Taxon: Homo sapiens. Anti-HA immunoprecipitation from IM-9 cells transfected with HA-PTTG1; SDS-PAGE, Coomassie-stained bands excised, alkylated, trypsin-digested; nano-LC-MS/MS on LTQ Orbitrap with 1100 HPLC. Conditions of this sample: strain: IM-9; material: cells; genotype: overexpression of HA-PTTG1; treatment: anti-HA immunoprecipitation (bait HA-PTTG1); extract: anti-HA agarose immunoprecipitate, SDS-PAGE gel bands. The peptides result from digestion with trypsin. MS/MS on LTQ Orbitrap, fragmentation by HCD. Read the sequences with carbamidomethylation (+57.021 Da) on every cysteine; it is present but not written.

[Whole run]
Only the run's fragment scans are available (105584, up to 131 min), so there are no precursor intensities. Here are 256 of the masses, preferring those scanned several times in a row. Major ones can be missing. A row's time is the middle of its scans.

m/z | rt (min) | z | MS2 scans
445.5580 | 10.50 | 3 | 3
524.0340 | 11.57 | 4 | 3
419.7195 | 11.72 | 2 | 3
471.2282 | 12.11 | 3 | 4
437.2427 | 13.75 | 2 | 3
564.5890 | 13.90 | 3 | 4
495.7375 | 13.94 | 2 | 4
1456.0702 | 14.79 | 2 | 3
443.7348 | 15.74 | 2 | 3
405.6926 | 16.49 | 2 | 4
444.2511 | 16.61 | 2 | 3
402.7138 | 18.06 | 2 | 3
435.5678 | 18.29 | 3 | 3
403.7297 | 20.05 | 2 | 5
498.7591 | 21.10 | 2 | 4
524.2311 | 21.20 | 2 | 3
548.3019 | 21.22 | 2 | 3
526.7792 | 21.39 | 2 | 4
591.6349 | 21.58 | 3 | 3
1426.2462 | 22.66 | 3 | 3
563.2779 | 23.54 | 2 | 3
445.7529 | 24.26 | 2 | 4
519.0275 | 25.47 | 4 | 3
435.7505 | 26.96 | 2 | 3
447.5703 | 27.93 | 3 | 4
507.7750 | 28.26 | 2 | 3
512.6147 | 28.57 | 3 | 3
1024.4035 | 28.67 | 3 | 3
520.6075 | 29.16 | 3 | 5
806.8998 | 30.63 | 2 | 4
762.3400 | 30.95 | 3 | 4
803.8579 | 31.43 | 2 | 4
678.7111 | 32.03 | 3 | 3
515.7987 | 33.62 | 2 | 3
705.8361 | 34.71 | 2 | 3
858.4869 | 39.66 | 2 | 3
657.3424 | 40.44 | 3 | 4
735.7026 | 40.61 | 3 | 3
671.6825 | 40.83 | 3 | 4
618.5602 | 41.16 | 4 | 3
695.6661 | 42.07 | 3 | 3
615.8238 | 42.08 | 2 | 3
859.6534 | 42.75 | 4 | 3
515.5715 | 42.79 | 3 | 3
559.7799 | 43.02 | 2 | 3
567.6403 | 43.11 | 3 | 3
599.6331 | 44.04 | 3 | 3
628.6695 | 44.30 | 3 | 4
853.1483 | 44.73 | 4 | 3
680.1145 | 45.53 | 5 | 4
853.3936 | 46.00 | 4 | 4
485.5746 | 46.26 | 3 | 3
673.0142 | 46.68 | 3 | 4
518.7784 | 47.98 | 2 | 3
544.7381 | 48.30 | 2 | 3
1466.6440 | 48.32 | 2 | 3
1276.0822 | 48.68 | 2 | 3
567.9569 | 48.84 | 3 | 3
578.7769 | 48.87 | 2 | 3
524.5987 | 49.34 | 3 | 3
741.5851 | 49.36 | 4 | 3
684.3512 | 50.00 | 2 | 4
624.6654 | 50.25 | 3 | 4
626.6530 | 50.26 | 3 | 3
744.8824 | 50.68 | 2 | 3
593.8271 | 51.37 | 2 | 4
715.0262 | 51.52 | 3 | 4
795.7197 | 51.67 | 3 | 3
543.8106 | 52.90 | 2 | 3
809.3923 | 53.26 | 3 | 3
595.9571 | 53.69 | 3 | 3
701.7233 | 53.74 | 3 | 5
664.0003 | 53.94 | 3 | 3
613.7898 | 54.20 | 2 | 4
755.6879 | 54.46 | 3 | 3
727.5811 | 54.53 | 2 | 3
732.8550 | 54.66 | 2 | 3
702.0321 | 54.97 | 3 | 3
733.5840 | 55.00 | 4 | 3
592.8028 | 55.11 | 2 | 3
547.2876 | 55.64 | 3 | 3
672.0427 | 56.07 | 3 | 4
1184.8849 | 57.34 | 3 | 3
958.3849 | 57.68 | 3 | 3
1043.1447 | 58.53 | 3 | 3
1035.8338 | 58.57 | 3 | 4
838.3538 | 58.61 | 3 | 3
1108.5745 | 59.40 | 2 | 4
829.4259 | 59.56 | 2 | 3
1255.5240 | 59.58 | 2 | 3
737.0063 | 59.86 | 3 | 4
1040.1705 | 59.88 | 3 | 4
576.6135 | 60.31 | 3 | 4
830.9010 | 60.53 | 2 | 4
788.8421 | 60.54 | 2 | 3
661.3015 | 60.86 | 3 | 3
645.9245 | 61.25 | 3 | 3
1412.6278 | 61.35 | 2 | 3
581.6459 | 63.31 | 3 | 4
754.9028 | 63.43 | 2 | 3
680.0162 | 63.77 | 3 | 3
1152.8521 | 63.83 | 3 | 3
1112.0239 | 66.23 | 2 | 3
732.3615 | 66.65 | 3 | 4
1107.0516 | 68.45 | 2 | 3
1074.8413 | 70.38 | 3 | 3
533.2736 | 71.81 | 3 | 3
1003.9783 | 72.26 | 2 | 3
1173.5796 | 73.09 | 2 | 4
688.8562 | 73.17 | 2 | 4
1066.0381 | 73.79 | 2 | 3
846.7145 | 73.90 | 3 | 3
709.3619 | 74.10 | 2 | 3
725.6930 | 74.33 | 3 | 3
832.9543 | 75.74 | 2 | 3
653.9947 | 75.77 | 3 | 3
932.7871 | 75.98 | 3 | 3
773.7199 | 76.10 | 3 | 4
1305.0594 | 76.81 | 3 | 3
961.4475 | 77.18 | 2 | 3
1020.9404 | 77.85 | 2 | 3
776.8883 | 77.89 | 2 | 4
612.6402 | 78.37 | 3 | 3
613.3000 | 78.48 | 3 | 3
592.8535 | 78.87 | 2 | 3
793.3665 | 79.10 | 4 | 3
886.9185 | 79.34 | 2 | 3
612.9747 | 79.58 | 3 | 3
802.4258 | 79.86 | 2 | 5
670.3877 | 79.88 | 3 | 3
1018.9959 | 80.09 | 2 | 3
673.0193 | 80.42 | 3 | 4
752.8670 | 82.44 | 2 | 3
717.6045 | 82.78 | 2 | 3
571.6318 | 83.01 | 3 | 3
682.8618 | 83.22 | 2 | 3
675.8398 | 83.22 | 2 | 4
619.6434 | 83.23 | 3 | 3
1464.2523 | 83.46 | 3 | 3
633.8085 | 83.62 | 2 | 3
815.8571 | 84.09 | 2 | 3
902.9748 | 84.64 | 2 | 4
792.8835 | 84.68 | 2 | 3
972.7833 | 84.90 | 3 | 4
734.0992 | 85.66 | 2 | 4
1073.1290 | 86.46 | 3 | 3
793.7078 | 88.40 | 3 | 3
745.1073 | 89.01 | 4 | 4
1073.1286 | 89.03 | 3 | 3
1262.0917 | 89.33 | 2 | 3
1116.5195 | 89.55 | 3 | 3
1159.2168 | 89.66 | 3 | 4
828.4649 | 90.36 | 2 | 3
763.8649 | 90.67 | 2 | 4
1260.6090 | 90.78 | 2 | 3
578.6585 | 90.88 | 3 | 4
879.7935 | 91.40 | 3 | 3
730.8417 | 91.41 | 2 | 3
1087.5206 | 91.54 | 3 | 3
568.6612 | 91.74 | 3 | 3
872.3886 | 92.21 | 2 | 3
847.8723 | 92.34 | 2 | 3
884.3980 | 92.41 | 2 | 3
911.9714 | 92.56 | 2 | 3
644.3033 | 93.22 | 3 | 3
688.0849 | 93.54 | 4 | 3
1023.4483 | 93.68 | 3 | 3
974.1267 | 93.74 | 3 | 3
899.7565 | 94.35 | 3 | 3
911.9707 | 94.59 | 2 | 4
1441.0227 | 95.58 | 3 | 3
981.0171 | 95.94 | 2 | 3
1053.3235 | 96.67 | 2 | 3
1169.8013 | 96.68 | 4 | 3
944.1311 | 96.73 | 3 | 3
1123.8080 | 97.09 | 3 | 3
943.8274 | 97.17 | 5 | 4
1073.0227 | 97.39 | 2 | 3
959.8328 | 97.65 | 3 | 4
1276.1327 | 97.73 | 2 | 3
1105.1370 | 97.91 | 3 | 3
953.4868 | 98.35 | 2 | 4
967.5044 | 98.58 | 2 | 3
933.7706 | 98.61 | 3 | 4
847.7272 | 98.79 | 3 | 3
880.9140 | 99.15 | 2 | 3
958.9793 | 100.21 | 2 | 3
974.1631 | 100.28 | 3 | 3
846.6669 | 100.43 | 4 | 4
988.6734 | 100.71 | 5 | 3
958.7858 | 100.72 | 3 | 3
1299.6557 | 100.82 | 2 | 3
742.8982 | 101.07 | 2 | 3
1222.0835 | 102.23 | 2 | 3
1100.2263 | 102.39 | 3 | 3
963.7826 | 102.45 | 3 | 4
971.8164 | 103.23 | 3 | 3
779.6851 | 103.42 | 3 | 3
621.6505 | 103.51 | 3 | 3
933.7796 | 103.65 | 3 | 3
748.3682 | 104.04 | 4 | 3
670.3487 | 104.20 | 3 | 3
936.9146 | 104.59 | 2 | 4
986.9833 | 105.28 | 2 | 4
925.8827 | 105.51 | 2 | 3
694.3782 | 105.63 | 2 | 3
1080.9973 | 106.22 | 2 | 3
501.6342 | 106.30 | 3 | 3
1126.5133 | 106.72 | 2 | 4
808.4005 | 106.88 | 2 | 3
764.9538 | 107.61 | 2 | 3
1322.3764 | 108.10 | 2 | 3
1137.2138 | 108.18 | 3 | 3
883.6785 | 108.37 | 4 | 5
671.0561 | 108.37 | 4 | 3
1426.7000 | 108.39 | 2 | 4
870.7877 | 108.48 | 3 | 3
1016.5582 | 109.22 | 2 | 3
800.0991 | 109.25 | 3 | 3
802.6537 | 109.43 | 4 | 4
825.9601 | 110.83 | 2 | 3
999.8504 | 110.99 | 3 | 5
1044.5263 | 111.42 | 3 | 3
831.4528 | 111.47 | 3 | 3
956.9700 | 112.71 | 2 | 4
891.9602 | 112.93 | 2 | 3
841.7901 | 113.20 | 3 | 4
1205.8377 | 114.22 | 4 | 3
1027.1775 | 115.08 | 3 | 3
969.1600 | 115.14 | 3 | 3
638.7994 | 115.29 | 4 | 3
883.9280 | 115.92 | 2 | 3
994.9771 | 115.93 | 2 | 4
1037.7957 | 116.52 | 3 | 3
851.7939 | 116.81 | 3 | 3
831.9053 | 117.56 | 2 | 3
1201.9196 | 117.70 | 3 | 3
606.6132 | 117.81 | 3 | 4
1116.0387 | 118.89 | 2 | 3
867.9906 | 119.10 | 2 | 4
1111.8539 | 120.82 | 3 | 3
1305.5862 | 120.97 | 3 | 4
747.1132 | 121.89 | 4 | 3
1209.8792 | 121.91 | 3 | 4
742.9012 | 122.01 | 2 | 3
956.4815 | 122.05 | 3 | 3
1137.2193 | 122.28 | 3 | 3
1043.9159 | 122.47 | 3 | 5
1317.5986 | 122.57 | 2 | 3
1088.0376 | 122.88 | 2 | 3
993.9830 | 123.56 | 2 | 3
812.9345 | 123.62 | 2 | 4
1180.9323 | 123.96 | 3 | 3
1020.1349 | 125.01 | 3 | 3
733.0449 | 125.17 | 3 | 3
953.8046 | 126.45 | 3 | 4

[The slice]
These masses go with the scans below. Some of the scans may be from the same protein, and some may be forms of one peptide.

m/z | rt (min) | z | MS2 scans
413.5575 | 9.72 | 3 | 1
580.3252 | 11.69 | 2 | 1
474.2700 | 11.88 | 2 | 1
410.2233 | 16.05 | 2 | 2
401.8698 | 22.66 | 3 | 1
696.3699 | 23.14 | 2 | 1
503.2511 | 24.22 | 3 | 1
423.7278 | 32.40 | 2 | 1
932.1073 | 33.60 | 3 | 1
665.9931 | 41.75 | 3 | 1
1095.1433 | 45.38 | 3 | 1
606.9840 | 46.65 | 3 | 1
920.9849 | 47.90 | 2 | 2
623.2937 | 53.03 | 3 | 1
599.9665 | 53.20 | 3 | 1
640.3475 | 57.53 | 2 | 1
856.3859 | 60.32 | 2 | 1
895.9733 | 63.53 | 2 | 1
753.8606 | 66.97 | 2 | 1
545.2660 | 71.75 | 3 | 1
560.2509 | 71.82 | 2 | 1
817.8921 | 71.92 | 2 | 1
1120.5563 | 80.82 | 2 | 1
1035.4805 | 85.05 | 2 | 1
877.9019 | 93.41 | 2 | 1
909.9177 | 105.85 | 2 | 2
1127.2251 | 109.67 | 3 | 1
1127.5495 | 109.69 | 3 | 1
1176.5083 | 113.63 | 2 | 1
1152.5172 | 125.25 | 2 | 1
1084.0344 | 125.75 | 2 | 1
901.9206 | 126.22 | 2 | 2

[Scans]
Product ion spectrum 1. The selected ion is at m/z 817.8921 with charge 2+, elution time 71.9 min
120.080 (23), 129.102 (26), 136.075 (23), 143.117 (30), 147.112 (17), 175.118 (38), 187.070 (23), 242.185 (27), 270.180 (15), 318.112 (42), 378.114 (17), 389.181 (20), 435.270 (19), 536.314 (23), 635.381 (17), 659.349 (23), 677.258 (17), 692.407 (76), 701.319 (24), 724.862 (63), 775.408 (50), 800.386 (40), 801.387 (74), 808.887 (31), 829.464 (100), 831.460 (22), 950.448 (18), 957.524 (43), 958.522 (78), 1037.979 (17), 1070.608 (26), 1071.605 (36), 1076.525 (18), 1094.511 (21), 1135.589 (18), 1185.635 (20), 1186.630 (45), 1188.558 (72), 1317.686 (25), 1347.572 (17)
What each peak is: 175.118: y1 +R | 435.270: y3 +FL | 635.381: y5 +SL | 692.407: y6 +G | 829.464: y7 +H | 958.522: y8 +Q(+0.98) | 1071.605: y9 +L | 1186.630: y10 +D | 1317.686: y11 +M | 724.862: y12++ +M | 187.070: b2 +GE | 318.112: b3 +M | 677.258: b6 +MDL | 1347.572: b12 | 808.887: prec-H2O++ | 378.114: int(MMD) | 120.080: imm F
Peptide call: GEMMDLQ(+0.98)HGSLFLR (toss-up, 60%); GEMMDLQHGSLFLR via the M+1 peak (long shot, 30%)
Deamidation and a 13C precursor both add about 1 Da.

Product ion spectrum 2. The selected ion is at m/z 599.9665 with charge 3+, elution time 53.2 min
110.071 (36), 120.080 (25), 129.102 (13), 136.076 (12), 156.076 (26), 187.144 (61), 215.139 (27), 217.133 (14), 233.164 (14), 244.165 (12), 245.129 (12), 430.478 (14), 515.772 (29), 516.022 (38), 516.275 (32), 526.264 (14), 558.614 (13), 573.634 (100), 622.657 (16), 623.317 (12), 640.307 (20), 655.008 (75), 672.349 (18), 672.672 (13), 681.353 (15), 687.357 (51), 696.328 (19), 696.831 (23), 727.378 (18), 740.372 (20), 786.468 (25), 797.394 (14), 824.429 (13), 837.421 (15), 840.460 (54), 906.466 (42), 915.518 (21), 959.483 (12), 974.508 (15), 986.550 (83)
What each peak is: 156.076: y1 +H | 740.372: y6 | 797.394: y7 +G | 696.328: y12++ | 110.071: imm H | 696.831: y12++ 13C
Peptide call: LGVHPLSCHGWVLGEH (very likely, 85%)

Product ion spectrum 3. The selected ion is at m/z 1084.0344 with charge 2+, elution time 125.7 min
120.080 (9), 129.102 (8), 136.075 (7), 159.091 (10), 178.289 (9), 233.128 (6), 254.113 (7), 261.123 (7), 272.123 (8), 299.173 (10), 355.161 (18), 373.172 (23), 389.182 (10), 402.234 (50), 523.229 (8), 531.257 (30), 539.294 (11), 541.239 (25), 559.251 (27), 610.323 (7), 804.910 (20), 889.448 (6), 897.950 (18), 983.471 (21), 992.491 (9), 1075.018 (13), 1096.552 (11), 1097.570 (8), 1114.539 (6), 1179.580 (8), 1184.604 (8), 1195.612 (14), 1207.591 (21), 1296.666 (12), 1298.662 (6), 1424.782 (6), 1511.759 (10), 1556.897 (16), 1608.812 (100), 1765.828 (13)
What each peak is: 402.234: y4 | 539.294: y5 +H | 610.323: y6 +A | 983.471: y9 +CNV | 1096.552: y10 +I | 1195.612: y11 +V | 1296.666: y12 +T | 1511.759: y14 +SQ | 1608.812: y15 +P | 804.910: y15++ | 897.950: y16++ +W | 272.123: b3 +PSS | 373.172: b4 +T | 559.251: b5 +W | 1184.604: b11 | 1765.828: b16 | 129.102: y1-H2O | 254.113: b3-H2O | 355.161: b4-H2O | 541.239: b5-H2O | 531.257: a5 | 1075.018: prec-H2O++ | 159.091: imm W
Peptide call: PSSTWPSQTVICNVAHPASK (near certain, 99%)

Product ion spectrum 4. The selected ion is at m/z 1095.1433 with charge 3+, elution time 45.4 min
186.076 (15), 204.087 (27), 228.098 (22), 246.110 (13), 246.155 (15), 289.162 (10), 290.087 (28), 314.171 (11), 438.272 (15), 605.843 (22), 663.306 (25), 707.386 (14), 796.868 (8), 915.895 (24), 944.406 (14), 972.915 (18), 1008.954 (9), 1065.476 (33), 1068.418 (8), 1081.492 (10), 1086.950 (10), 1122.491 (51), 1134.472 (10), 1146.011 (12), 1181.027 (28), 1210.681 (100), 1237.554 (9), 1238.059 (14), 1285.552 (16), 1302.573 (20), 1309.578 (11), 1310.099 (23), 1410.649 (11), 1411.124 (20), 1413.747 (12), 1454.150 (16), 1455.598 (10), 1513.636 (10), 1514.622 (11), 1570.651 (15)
What each peak is: 246.155: y2 +AR | 663.306: y7 | 1134.472: y11 | 1302.573: y13 +PA | 1181.027: y23++ | 1237.554: y24++ +L | 1309.578: y26++ +GS | 1410.649: y28++ +SD | 1454.150: y29++ +S | 246.110: b3 +SSA | 1285.552: y13-NH3 | 228.098: b3-H2O | 314.171: int(LAE) | 1238.059: y24++ 13C
Peptide call: SSAMSSDGSLAENGVMAEEKPAPQMN(+0.98)GSTGDAR (very likely, 85%)

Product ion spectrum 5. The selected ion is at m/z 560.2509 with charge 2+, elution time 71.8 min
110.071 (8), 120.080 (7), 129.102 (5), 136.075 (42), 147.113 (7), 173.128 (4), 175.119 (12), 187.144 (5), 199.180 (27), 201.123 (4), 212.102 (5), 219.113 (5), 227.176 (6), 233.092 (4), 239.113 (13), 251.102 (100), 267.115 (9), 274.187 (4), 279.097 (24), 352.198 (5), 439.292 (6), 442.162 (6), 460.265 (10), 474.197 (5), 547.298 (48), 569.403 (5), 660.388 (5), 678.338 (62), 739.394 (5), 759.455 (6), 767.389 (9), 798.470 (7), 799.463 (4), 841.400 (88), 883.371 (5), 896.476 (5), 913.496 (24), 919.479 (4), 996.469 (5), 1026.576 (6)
What each peak is: 175.119: y1 +R | 274.187: y2 +V | 460.265: y3 +W | 547.298: y4 +S | 678.338: y5 +M | 841.400: y6 +Y | 279.097: b2 +DY | 442.162: b3 +Y | 251.102: a2 | 136.075: imm Y
Peptide call: DYYMSWVR (near certain, 99%)

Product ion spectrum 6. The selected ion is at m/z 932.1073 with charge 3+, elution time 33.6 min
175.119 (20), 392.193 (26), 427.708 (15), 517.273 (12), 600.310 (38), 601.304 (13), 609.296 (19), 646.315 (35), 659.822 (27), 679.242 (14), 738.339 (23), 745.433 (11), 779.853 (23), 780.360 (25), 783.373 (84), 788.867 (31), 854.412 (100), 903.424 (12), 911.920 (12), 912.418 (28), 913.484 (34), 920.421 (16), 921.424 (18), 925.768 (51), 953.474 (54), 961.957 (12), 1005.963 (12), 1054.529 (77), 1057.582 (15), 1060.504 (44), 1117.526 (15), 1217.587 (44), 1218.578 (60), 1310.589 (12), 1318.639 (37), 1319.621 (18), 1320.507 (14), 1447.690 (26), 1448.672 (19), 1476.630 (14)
What each peak is: 175.119: y1 +R | 517.273: y4 +ENV | 646.315: y5 +E | 783.373: y6 +H | 392.193: y6++ | 854.412: y7 +A | 427.708: y7++ | 953.474: y8 +V | 1054.529: y9 +T | 1217.587: y10 +Y | 609.296: y10++ | 1318.639: y11 +T | 659.822: y11++ | 1447.690: y12 +E | 600.310: b6 | 1060.504: b10 | 1117.526: b11 +G | 1218.578: b12 +T | 738.339: b14++ +QE | 788.867: b15++ +T | 1005.963: b19++ | 1310.589: y24-NH3++ | 779.853: b15-H2O++ | 780.360: b15-NH3++ | 911.920: b17-H2O++ | 912.418: b17-NH3++ | 925.768: prec-H2O+++
Peptide call: RAPSTSPSFEGTQETYTVAHEENVR via the M+1 peak (very likely, 90%)

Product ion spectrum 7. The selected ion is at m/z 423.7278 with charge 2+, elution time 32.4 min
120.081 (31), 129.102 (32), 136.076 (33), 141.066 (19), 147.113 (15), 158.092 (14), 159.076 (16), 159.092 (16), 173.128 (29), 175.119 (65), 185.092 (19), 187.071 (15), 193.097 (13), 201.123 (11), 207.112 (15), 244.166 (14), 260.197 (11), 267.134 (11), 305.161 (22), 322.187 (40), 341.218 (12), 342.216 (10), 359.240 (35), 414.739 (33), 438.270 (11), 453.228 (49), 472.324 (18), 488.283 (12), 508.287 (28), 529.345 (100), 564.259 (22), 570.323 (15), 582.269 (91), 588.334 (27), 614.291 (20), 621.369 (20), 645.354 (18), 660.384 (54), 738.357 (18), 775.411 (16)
What each peak is: no ion series assigned
Peptide call: not identified

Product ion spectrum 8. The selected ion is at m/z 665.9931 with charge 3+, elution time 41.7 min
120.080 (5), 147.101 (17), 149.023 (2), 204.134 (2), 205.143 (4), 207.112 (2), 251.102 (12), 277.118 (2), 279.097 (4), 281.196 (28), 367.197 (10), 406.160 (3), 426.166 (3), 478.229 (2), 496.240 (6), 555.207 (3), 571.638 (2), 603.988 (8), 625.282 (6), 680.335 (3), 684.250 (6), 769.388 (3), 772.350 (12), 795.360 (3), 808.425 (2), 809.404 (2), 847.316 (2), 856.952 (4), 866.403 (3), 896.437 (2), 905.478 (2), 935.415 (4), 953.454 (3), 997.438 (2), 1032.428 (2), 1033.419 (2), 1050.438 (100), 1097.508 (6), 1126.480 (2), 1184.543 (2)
What each peak is: 680.335: y6 | 795.360: y7 +D | 866.403: y8 +A | 997.438: y9 +M | 1126.480: y10 +E
Peptide call: KSKPGAAMVEMADGYAVDR (very likely, 90%)

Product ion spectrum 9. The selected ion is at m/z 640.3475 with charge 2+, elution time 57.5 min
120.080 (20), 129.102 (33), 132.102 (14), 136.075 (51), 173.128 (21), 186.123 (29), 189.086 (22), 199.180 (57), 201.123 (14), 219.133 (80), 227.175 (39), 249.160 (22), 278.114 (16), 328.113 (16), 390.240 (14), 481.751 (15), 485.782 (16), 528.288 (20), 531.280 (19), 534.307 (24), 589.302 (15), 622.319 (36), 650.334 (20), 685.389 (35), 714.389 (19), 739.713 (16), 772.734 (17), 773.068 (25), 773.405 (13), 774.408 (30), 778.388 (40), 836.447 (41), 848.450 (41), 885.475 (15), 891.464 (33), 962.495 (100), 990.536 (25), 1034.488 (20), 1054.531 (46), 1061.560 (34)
What each peak is: 132.102: y1 +L | 219.133: y2 +S | 189.086: b2 +ST | 685.389: b7 | 848.450: b8 +Y | 962.495: b9 +N | 481.751: b9++ | 1061.560: b10 +V | 531.280: b10++ | 201.123: y2-H2O | 136.075: imm Y
Peptide call: STGKPTLYNVSL (near certain, 99%)

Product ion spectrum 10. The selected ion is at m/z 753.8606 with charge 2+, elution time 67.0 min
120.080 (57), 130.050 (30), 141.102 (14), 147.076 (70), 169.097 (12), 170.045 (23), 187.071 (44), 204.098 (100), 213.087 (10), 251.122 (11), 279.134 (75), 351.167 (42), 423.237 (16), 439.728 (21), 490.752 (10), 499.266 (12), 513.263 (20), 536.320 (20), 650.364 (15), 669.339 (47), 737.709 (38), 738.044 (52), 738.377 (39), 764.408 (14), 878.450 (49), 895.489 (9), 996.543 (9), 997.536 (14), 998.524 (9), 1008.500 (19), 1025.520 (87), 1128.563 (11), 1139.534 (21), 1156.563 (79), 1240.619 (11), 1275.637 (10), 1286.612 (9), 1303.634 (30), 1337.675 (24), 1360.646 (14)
What each peak is: 147.076: y1 +Q | 204.098: y2 +G | 351.167: y3 +F | 423.237: b4 | 536.320: b5 +L | 650.364: b6 +N | 764.408: b7 +N | 878.450: b8 +N | 439.728: b8++ | 1025.520: b9 +F | 513.263: b9++ | 1156.563: b10 +M | 1303.634: b11 +F | 1360.646: b12 +G | 130.050: y1-NH3 | 187.071: y2-NH3 | 1008.500: b9-NH3 | 1139.534: b10-NH3 | 1286.612: b11-NH3 | 1128.563: a10 | 1275.637: a11 | 120.080: imm F
Peptide call: AITHLNNNFMFGQ (near certain, 99%)

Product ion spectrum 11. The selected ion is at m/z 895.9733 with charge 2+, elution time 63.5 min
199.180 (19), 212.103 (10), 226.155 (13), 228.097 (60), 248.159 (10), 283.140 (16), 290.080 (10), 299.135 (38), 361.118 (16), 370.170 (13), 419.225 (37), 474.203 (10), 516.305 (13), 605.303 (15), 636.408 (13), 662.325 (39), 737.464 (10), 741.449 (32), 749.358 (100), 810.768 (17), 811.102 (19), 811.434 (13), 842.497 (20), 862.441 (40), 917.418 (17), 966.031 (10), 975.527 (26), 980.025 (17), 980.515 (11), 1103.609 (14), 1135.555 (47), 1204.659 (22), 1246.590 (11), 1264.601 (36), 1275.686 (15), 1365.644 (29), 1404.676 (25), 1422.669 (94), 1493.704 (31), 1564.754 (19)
What each peak is: 516.305: y5 | 741.449: y7 +PK | 842.497: y8 +T | 1103.609: y10 +NF | 1204.659: y11 +T | 1275.686: y12 +A | 1564.754: y14 +CE | 199.180: a2
Peptide call: LICEATNFTPKPITVS (very likely, 90%)

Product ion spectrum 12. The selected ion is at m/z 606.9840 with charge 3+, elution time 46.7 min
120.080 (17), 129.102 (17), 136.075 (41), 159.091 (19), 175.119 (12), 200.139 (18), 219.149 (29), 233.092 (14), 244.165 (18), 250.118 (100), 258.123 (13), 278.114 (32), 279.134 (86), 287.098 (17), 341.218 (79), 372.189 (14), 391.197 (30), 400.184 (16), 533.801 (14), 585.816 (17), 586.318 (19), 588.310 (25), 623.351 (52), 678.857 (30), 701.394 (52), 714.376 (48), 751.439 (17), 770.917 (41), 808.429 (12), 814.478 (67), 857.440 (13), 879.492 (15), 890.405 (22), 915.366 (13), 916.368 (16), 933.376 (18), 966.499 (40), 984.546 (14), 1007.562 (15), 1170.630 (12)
What each peak is: no ion series assigned
Peptide call: not identified
Several fragments fit a peptide of similar m/z: NYLAWYQQKPGQPPK/3 at m/z 606.65, with 244.165: y2 | 278.114: b2 | 341.218: y3 | 391.197: b3 | 623.351: y6 | 1007.562: y9 | 1170.630: y10

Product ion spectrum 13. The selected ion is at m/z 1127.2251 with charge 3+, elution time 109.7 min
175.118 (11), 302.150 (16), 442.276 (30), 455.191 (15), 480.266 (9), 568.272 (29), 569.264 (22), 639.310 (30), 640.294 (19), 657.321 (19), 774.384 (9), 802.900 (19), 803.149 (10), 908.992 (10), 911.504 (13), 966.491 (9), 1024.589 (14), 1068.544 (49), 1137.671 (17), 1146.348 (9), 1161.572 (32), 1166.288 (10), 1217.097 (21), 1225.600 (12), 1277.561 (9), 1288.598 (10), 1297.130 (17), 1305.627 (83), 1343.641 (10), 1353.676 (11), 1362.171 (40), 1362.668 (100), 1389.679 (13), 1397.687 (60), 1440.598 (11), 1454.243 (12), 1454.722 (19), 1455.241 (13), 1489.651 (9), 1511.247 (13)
What each peak is: 175.118: y1 +R | 442.276: y4 +PAV | 911.504: y8 | 1024.589: y9 +L | 1137.671: y10 +L | 908.992: y16++ | 966.491: y17++ +D | 1068.544: y19++ +GF | 1161.572: y20++ +W | 1225.600: y21++ +Q | 1305.627: y22++ +C | 1362.171: y23++ +I | 1397.687: y24++ +A | 1454.243: y25++ +L | 1511.247: y26++ +N | 657.321: b7 | 1217.097: y21-NH3++ | 455.191: b5-H2O | 568.272: b6-H2O | 639.310: b7-H2O | 640.294: b7-NH3 | 1362.668: y23++ 13C
Peptide call: ETGANLAICQWGFDDEANHLLLQNNLPAVR (near certain, 99%)

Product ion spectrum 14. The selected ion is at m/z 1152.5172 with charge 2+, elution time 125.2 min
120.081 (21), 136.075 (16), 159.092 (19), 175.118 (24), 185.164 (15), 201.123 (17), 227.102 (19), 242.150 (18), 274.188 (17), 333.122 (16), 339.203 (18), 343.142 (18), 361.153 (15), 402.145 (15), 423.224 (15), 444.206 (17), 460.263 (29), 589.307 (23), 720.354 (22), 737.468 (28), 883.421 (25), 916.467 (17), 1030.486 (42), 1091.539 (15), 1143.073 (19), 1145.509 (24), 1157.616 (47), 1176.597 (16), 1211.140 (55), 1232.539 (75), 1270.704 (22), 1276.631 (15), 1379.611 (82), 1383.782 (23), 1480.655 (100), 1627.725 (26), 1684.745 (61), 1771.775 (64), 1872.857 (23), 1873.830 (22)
What each peak is: 175.118: y1 +R | 274.188: y2 +V | 460.263: y3 +W | 589.307: y4 +E | 720.354: y5 +M | 883.421: y6 +Y | 1030.486: y7 +F | 1145.509: y8 +D | 1232.539: y9 +S | 1379.611: y10 +F | 1480.655: y11 +T | 1627.725: y12 +F | 1684.745: y13 +G | 1771.775: y14 +S | 201.123: b2 +LS | 361.153: b3 +C | 343.142: b3-H2O | 333.122: int(CAT) | 120.081: imm F | 136.075: imm Y | 159.092: imm W
Peptide call: LSCATSGFTFSDFYMEWVR (very likely, 90%)

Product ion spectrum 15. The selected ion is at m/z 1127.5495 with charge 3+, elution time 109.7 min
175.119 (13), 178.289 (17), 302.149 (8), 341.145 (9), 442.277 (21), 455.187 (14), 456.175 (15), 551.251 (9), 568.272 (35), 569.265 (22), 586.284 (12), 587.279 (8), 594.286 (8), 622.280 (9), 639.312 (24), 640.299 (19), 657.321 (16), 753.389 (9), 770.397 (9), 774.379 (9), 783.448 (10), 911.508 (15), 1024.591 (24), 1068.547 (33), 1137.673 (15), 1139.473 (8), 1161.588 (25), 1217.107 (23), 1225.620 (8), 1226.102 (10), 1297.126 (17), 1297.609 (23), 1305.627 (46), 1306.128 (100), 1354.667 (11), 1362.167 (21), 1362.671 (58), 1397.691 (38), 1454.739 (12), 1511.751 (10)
What each peak is: 175.119: y1 +R | 442.277: y4 +PAV | 783.448: y7 +NNL | 911.508: y8 +Q | 1024.591: y9 +L | 1137.673: y10 +L | 1068.547: y19++ | 1161.588: y20++ +W | 1225.620: y21++ +Q | 1305.627: y22++ +C | 1362.167: y23++ +I | 1397.691: y24++ +A | 586.284: b6 | 657.321: b7 +A | 770.397: b8 +I | 1217.107: y21-NH3++ | 1297.126: y22-NH3++ | 341.145: b4-H2O | 455.187: b5-H2O | 456.175: b5-NH3 | 568.272: b6-H2O | 639.312: b7-H2O | 640.299: b7-NH3 | 1306.128: y22++ 13C | 1362.671: y23++ 13C
Peptide call: ETGANLAICQWGFDDEANHLLLQNNLPAVR via the M+1 peak (toss-up, 60%); ETGANLAICQ(+0.98)WGFDDEANHLLLQNNLPAVR (long shot, 25%)
Deamidation and a 13C precursor both add about 1 Da.

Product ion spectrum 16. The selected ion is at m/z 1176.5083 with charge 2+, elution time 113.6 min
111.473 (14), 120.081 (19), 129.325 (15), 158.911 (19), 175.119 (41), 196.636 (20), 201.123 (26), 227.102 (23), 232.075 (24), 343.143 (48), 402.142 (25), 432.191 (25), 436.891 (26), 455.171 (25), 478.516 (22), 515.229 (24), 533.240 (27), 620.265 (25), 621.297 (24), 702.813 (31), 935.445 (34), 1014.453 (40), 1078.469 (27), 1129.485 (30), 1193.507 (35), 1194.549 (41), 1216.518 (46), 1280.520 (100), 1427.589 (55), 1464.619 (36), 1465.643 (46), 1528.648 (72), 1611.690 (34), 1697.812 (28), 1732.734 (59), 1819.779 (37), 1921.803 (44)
Relative to scan 14, the neutral mass is about 47.98 Da heavier. Shared peaks include scan 14's b2 and y1. Shifted by that mass: scan 14's y7 to 1078.469, y8 to 1193.507, y9 to 1280.520, y10 to 1427.589, y11 to 1528.648.
What each peak is: 175.119: y1 +R | 621.297: y4 +EW(+31.99)V | 1078.469: y7 +FYM(+15.99) | 1193.507: y8 +D | 1280.520: y9 +S | 1427.589: y10 +F | 1528.648: y11 +T | 1732.734: y13 +GF | 1819.779: y14 +S | 201.123: b2 +LS | 432.191: b4 +CA | 533.240: b5 +T | 620.265: b6 +S | 343.143: b3-H2O | 515.229: b5-H2O | 232.075: int(CA) | 120.081: imm F
Peptide call: LSCATSGFTFSDFYM(+15.99)EW(+31.99)VR (very likely, 85%)

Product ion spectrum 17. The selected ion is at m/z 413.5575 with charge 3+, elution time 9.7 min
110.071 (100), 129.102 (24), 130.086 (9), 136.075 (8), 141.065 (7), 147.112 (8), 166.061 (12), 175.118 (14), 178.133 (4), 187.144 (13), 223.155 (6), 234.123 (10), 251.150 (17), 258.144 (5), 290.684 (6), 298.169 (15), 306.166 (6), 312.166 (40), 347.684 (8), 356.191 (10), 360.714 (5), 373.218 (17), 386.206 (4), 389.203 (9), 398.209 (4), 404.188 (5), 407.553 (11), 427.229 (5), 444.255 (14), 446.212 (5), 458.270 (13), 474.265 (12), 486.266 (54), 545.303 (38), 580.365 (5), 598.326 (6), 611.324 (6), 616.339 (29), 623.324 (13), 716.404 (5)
What each peak is: 175.118: y1 +R | 373.218: y3 +PT | 444.255: y4 +A | 545.303: y5 +T | 616.339: y6 +A | 486.266: b4 | 623.324: b5 +H | 312.166: b5++ | 347.684: b6++ +A | 398.209: b7++ +T | 356.191: y3-NH3 | 427.229: y4-NH3 | 598.326: y6-H2O | 389.203: b7-H2O++ | 458.270: a4 | 407.553: prec-H2O+++ | 110.071: imm H
Peptide call: RLSEHATAPTR (near certain, 99%)

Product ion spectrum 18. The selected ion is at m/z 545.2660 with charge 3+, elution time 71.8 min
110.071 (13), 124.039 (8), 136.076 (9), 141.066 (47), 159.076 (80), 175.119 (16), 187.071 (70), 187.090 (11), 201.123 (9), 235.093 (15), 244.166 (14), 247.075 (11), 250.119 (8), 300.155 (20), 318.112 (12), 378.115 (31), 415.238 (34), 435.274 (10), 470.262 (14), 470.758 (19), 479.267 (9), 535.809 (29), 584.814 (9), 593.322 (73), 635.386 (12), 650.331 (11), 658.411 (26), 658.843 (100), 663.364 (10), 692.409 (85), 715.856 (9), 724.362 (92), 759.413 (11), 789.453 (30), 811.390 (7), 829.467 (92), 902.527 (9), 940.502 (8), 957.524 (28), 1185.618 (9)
What each peak is: 175.119: y1 +R | 435.274: y3 +FL | 635.386: y5 +SL | 692.409: y6 +G | 829.467: y7 +H | 415.238: y7++ | 957.524: y8 +Q | 479.267: y8++ | 535.809: y9++ +L | 593.322: y10++ +D | 658.843: y11++ +M | 724.362: y12++ +M | 187.071: b2 +GE | 318.112: b3 +M | 940.502: y8-NH3 | 470.262: y8-H2O++ | 470.758: y8-NH3++ | 584.814: y10-NH3++ | 650.331: y11-NH3++ | 715.856: y12-NH3++ | 159.076: a2 | 201.123: int(SL) | 247.075: int(MD) | 378.115: int(MMD) | 110.071: imm H
Peptide call: GEMMDLQHGSLFLR (near certain, 99%)

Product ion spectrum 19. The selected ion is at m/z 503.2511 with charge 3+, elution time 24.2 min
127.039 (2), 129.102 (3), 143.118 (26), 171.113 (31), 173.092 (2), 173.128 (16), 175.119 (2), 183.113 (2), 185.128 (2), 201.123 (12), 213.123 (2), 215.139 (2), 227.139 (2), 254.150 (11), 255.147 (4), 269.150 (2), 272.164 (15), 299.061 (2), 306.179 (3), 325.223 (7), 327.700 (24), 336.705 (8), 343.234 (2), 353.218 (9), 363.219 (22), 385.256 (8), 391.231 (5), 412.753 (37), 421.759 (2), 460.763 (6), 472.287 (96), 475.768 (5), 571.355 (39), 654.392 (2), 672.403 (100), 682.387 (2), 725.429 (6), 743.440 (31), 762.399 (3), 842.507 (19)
What each peak is: no ion series assigned
Peptide call: none found

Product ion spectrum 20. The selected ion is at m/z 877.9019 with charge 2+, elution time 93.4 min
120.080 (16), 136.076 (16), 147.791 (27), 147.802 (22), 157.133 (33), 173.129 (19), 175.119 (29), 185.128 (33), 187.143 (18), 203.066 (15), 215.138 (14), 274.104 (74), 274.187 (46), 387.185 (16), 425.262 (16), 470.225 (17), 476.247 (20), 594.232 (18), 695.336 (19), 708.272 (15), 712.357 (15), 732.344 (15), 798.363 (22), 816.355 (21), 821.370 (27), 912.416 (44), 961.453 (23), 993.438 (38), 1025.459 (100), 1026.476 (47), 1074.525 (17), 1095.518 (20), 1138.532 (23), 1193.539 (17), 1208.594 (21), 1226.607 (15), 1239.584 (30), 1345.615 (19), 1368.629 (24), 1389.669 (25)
What each peak is: 594.232: y4 | 708.272: y5 +N | 821.370: y6 +L | 1025.459: y8 +GF | 1138.532: y9 +L | 1239.584: y10 +T | 1368.629: y11 +E | 203.066: b2 +SD | 274.104: b3 +A | 387.185: b4 +L | 961.453: y8-CH4SO | 732.344: y12-H2O++ | 712.357: b7-H2O | 120.080: imm F | 136.076: imm Y
Peptide call: SDALETLGFLNHYQM(+15.99) (toss-up, 50%); SDALETLGFLNH(+15.99)YQM (toss-up, 45%)
Positional isomers that this scan does not fully resolve.

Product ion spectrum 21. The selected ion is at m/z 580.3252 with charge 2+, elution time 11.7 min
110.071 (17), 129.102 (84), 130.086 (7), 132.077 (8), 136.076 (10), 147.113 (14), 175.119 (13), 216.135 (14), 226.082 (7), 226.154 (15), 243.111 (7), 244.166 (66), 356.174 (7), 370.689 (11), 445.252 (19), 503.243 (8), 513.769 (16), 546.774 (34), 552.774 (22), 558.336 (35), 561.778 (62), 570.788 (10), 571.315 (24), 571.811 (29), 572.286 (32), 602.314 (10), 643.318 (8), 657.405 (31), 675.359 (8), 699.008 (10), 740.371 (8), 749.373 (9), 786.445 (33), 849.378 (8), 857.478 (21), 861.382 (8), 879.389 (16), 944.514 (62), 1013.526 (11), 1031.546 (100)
What each peak is: 175.119: y1 +R | 445.252: y4 +AQA | 558.336: y5 +I | 657.405: y6 +V | 857.478: y8 +AE | 944.514: y9 +S | 1031.546: y10 +S | 216.135: b2 +KS | 503.243: b5 +SAE | 602.314: b6 +V | 571.315: prec-H2O++ | 571.811: prec-NH3++
Peptide call: KSSAEVIAQAR (near certain, 99%)

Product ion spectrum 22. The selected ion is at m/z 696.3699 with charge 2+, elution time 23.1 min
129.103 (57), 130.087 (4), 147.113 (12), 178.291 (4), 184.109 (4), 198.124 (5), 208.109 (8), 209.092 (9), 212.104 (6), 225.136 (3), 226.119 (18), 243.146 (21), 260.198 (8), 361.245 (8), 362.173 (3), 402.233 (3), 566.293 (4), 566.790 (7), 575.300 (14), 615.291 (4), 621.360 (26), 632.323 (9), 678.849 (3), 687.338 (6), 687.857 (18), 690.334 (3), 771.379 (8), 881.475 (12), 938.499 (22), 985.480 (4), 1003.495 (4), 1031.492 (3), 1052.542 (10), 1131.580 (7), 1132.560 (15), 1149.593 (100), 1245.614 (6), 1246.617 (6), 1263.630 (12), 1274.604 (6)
What each peak is: 147.113: y1 +K | 260.198: y2 +L | 361.245: y3 +T | 621.360: y5 +PY | 881.475: y7 +PY | 938.499: y8 +G | 1052.542: y9 +N | 1149.593: y10 +P | 575.300: y10++ | 1263.630: y11 +N | 632.323: y11++ | 243.146: b2 +KN | 771.379: b7 | 1031.492: b9 +PY | 1245.614: b11 +TL | 129.103: y1-H2O | 130.087: y1-NH3 | 1131.580: y10-H2O | 566.293: y10-H2O++ | 566.790: y10-NH3++ | 1246.617: y11-NH3 | 225.136: b2-H2O | 226.119: b2-NH3 | 1003.495: a9 | 687.857: prec-NH3++ | 184.109: int(NP-CO) | 212.104: int(NP) | 362.173: int(PYT)
Peptide call: KNPNGPYPYTLK (near certain, 99%)

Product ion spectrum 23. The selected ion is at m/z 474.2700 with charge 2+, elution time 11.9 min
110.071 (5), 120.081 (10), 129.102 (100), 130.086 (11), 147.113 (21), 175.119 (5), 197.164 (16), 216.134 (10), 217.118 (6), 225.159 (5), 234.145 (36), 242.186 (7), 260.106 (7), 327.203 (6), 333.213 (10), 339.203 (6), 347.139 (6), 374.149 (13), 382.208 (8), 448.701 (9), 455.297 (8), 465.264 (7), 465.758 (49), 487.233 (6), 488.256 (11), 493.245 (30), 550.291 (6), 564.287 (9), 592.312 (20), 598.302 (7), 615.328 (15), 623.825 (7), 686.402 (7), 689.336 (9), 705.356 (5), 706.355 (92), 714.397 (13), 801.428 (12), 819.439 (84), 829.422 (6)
What each peak is: 147.113: y1 +K | 234.145: y2 +S | 333.213: y3 +V | 493.245: y4 +C | 592.312: y5 +V | 706.355: y6 +N | 819.439: y7 +L | 242.186: b2 +KL | 455.297: b4 +NV | 615.328: b5 +C | 714.397: b6 +V | 801.428: b7 +S | 129.102: y1-H2O | 130.086: y1-NH3 | 216.134: y2-H2O | 217.118: y2-NH3 | 225.159: b2-NH3 | 339.203: b3-NH3 | 598.302: b5-NH3 | 686.402: a6 | 465.264: prec-H2O++ | 465.758: prec-NH3++ | 260.106: int(VC) | 327.203: int(LNV) | 347.139: int(CVS) | 374.149: int(NVC) | 487.233: int(LNVC)
Peptide call: KLNVCVSK (near certain, 99%)

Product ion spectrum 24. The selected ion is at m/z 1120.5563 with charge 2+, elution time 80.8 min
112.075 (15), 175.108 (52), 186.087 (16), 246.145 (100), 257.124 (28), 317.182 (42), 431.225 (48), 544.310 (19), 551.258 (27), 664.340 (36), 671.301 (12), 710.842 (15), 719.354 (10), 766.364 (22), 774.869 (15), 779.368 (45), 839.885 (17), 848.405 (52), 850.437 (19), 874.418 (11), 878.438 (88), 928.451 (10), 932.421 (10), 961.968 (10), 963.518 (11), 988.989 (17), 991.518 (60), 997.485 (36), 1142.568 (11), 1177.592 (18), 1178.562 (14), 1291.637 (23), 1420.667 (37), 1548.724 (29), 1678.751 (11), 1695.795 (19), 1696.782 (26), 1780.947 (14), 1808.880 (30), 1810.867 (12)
What each peak is: no ion series assigned
Peptide call: unidentified

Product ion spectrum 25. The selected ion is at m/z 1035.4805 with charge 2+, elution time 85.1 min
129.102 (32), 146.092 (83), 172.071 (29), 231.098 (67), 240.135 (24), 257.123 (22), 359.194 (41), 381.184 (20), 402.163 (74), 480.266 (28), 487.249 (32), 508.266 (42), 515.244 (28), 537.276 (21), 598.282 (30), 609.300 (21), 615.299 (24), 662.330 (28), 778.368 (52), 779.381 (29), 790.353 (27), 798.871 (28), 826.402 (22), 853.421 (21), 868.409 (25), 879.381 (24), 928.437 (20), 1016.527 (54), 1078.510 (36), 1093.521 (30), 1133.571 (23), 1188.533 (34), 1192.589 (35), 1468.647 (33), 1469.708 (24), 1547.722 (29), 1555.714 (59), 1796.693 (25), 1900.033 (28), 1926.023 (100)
What each peak is: 231.098: y2 +PD | 359.194: y3 +K | 487.249: y4 +Q | 615.299: y5 +Q | 778.368: y6 +Y | 1078.510: y8 +NW | 1555.714: y12 | 402.163: b4 | 515.244: b5 +I | 879.381: b8 +SNY | 598.282: y5-NH3 | 826.402: y13-NH3++
Peptide call: ASQDISNYLNWYQQKPD (near certain, 99%)

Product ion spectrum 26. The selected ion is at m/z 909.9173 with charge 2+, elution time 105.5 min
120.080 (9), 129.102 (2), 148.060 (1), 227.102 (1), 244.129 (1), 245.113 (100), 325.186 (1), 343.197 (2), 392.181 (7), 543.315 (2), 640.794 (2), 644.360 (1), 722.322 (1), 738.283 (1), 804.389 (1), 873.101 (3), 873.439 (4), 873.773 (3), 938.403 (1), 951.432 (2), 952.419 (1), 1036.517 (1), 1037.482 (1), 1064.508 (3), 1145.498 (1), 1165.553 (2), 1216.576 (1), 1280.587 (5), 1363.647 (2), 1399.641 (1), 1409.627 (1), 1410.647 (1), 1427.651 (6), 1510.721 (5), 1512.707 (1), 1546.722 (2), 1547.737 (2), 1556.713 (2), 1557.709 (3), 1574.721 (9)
What each peak is: 148.060: y1 +E | 245.113: y2 +P | 392.181: y3 +F | 244.129: b2 +DK | 343.197: b3 +V | 543.315: b5 +SL | 644.360: b6 +T | 804.389: b7 +C | 951.432: b8 +M(+15.99) | 1064.508: b9 +I | 1165.553: b10 +T | 1280.587: b11 +D | 640.794: b11++ | 1427.651: b12 +F | 1574.721: b13 +F | 227.102: b2-NH3 | 325.186: b3-H2O | 1363.647: b12-CH4SO | 1510.721: b13-CH4SO | 1556.713: b13-H2O | 1036.517: a9 | 1546.722: a13 | 120.080: imm F | 1547.737: a13 13C | 1557.709: b13-H2O 13C
Peptide call: DKVSLTCM(+15.99)ITDFFPE (near certain, 99%)

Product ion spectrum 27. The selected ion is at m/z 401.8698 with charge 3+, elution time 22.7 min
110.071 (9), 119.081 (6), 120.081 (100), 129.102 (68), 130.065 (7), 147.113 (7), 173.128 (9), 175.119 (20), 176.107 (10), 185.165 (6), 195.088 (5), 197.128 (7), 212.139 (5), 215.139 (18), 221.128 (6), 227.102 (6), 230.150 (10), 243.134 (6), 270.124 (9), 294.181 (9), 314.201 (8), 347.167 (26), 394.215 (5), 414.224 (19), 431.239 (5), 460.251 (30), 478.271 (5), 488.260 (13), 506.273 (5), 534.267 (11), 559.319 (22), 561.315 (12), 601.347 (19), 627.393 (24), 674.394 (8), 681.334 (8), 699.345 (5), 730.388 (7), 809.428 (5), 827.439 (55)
What each peak is: 175.119: y1 +R | 627.393: y5 | 314.201: y5++ | 394.215: y6++ +C
Peptide call: EWTCPNLKR (very likely, 90%)

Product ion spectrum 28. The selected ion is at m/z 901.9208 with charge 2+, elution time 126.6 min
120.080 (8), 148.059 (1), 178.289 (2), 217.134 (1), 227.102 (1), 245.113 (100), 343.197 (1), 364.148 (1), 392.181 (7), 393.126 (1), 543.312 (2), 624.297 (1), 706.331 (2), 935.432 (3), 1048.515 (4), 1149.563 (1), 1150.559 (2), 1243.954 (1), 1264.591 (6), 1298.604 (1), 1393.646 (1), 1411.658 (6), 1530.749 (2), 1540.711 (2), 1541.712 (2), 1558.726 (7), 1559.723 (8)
Relative to scan 26, the neutral mass is about 15.99 Da lighter. Recurring here: that scan's b3, b5, y1, y2 and y3. Shifted by that mass: that scan's b8 to 935.432, b9 to 1048.515, b10 to 1149.563, b11 to 1264.591, b12 to 1411.658.
What each peak is: 148.059: y1 +E | 245.113: y2 +P | 392.181: y3 +F | 1559.723: y13 | 343.197: b3 +DKV | 543.312: b5 +SL | 935.432: b8 +TCM | 1048.515: b9 +I | 1149.563: b10 +T | 1264.591: b11 +D | 1411.658: b12 +F | 706.331: b12++ | 1558.726: b13 +F | 227.102: b2-NH3 | 1393.646: b12-H2O | 1540.711: b13-H2O | 1541.712: b13-NH3 | 364.148: int(TDF) | 393.126: int(TCM) | 120.080: imm F
Peptide call: DKVSLTCMITDFFPE (near certain, 99%)

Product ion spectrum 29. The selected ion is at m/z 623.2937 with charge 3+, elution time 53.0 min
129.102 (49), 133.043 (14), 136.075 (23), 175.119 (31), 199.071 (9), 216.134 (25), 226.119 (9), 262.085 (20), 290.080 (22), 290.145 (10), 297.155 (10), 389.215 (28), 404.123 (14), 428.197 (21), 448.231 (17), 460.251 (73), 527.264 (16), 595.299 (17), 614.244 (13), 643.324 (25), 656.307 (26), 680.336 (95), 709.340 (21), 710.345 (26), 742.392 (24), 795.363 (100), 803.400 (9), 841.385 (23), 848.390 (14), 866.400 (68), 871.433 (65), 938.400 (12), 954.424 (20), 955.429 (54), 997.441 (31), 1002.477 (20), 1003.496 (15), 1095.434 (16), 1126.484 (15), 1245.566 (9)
Against scan 8, the neutral mass is about 128.10 Da lighter. The peaks in common include scan 8's y6, y7, y8, y9 and y10.
What each peak is: 175.119: y1 +R | 290.145: y2 +D | 389.215: y3 +V | 460.251: y4 +A | 680.336: y6 +GY | 795.363: y7 +D | 866.400: y8 +A | 997.441: y9 +M | 1126.484: y10 +E | 216.134: b2 +SK | 643.324: b7 | 742.392: b8 +V | 871.433: b9 +E | 1002.477: b10 +M | 1245.566: b13 +ADG | 848.390: y8-H2O | 226.119: int(PGA) | 297.155: int(PGAA) | 428.197: int(PGAAM) | 527.264: int(PGAAMV) | 136.075: imm Y
Peptide call: SKPGAAMVEMADGYAVDR (near certain, 99%)

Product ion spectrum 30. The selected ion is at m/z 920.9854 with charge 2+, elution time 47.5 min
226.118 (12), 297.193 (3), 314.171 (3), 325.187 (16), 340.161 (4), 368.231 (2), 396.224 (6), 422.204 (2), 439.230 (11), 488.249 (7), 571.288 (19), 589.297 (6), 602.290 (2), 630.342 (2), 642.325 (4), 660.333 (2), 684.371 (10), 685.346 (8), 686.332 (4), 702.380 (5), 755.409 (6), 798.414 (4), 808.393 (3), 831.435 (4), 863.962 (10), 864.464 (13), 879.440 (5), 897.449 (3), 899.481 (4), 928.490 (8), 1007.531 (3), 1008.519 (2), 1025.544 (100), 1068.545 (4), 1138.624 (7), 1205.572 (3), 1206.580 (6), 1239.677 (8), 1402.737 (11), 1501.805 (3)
What each peak is: 831.435: y7 | 928.490: y8 +P | 1025.544: y9 +P | 1138.624: y10 +I | 1239.677: y11 +T | 1402.737: y12 +Y | 1501.805: y13 +V | 863.962: y15++ +PQ | 340.161: b3 +(+43.01)-APQ | 439.230: b4 +V | 602.290: b5 +Y | 1007.531: y9-H2O | 1008.519: y9-NH3 | 422.204: b4-NH3 | 798.414: b7-H2O | 226.118: int(PQ) | 325.187: int(PQV) | 488.249: int(PQVY) | 589.297: int(PQVYT) | 702.380: int(PQVYTI) | 864.464: y15++ 13C
Peptide call: (+43.01)-APQVYTIPPPKEQMAK (very likely, 85%)

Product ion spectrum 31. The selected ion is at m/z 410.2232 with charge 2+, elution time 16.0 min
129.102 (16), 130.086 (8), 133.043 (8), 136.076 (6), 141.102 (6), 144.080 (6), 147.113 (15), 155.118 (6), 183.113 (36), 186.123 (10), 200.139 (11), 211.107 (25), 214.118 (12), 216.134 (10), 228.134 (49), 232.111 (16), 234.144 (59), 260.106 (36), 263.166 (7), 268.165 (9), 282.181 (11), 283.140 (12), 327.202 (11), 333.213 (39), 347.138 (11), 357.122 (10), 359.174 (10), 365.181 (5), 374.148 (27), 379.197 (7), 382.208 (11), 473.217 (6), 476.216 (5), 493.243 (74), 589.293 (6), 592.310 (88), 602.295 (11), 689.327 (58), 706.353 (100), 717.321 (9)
Compared with scan 23, this peptide measures about 128.09 Da lighter. Shared peaks include scan 23's y1, y2, y3, y4, y5 and y6. Shifted by that mass: scan 23's b4 to 327.202 (b3 here).
What each peak is: 147.113: y1 +K | 234.144: y2 +S | 333.213: y3 +V | 493.243: y4 +C | 592.310: y5 +V | 706.353: y6 +N | 228.134: b2 +LN | 327.202: b3 +V | 129.102: y1-H2O | 130.086: y1-NH3 | 216.134: y2-H2O | 476.216: y4-NH3 | 689.327: y6-NH3 | 211.107: b2-NH3 | 200.139: a2 | 186.123: int(NV-CO) | 214.118: int(NV) | 232.111: int(VC-CO) | 260.106: int(VC) | 347.138: int(CVS) | 359.174: int(VCV) | 374.148: int(NVC) | 473.217: int(NVCV) | 133.043: imm C(cam)
Peptide call: LNVCVSK (near certain, 99%)

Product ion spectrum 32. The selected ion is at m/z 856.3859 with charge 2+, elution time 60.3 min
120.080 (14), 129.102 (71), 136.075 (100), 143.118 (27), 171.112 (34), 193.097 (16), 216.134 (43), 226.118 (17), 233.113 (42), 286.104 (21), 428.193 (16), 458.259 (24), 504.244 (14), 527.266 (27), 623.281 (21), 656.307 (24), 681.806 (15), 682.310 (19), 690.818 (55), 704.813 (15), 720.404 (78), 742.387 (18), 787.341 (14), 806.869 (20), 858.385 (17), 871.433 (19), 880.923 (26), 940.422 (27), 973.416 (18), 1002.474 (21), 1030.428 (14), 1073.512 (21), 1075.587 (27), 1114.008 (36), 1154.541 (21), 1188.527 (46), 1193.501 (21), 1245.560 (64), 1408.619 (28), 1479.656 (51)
Relative to scan 29, the neutral mass is about 156.10 Da lighter. The peaks in common include that scan's b2, b8, b9, b10 and b13. Shifted by that mass: scan 29's y3 to 233.113 (y2 here).
What each peak is: 233.113: y2 +VD | 216.134: b2 +SK | 742.387: b8 | 871.433: b9 +E | 1002.474: b10 +M | 1073.512: b11 +A | 1188.527: b12 +D | 1245.560: b13 +G | 623.281: b13++ | 1408.619: b14 +Y | 704.813: b14++ | 1479.656: b15 +A | 143.118: int(AV-CO) | 171.112: int(AV) | 226.118: int(PGA) | 428.193: int(PGAAM) | 527.266: int(PGAAMV) | 136.075: imm Y
Peptide call: SKPGAAMVEMADGYAVD (near certain, 99%)

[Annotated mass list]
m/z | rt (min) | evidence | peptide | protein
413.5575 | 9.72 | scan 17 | RLSEHATAPTR | DUT
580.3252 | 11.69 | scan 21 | KSSAEVIAQAR | DPYSL2
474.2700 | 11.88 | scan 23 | KLNVCVSK | HNRNPL
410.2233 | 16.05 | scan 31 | LNVCVSK | HNRNPL (or a close relative)
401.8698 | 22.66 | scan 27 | EWTCPNLKR | FAM120A
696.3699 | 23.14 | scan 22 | KNPNGPYPYTLK | HNRNPL
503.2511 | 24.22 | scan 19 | unassigned | -
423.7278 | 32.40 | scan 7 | unassigned | -
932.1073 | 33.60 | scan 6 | RAPSTSPSFEGTQETYTVAHEENVR via the M+1 peak | MCRIP2
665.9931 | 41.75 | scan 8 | KSKPGAAMVEMADGYAVDR | HNRNPL
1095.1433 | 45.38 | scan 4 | SSAMSSDGSLAENGVMAEEKPAPQMN(+0.98)GSTGDAR | FAM120A
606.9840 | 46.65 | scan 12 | unassigned | -
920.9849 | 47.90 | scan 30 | (+43.01)-APQVYTIPPPKEQMAK | -
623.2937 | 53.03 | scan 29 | SKPGAAMVEMADGYAVDR | HNRNPL
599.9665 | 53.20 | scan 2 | LGVHPLSCHGWVLGEH | LDHA
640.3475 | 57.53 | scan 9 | STGKPTLYNVSL | -
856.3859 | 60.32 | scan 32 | SKPGAAMVEMADGYAVD | HNRNPL
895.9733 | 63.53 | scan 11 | LICEATNFTPKPITVS | -
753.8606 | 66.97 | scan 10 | AITHLNNNFMFGQ | HNRNPL
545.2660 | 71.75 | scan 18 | GEMMDLQHGSLFLR | LDHA
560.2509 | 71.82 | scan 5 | DYYMSWVR | -
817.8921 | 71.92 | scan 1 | GEMMDLQ(+0.98)HGSLFLR (uncertain) | LDHA
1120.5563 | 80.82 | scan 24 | unassigned | -
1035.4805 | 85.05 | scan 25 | ASQDISNYLNWYQQKPD | -
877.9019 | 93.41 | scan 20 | SDALETLGFLNHYQM(+15.99) (site uncertain) | HNRNPL
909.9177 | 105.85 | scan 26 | DKVSLTCM(+15.99)ITDFFPE | -
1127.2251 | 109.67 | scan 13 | ETGANLAICQWGFDDEANHLLLQNNLPAVR | CCT5
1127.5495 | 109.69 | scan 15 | ETGANLAICQWGFDDEANHLLLQNNLPAVR via the M+1 peak (uncertain) | CCT5
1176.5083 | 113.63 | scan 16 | LSCATSGFTFSDFYM(+15.99)EW(+31.99)VR | -
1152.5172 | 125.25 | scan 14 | LSCATSGFTFSDFYMEWVR | -
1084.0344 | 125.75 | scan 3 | PSSTWPSQTVICNVAHPASK | -
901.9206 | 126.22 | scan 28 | DKVSLTCMITDFFPE | -

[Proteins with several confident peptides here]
- Scans 1, 2 and 18: 2 peptides of L-lactate dehydrogenase A chain (LDHA, P00338). These scans cover residues 60-73 and 178-193 of its 332 residues.
- Scans 4 and 27: 2 peptides of Constitutive coactivator of PPAR-gamma-like protein 1 (FAM120A, Q9NZB2). These scans cover residues 666-674 and 1040-1072 of its 1118 residues.
- Scans 8, 10, 20, 22, 23, 29, 31 and 32: 8 peptides of Heterogeneous nuclear ribonucleoprotein L (HNRNPL, P14866). These scans cover residues 416-455 and 553-579 of its 589 residues. 1 of the peptides could also come from a close relative.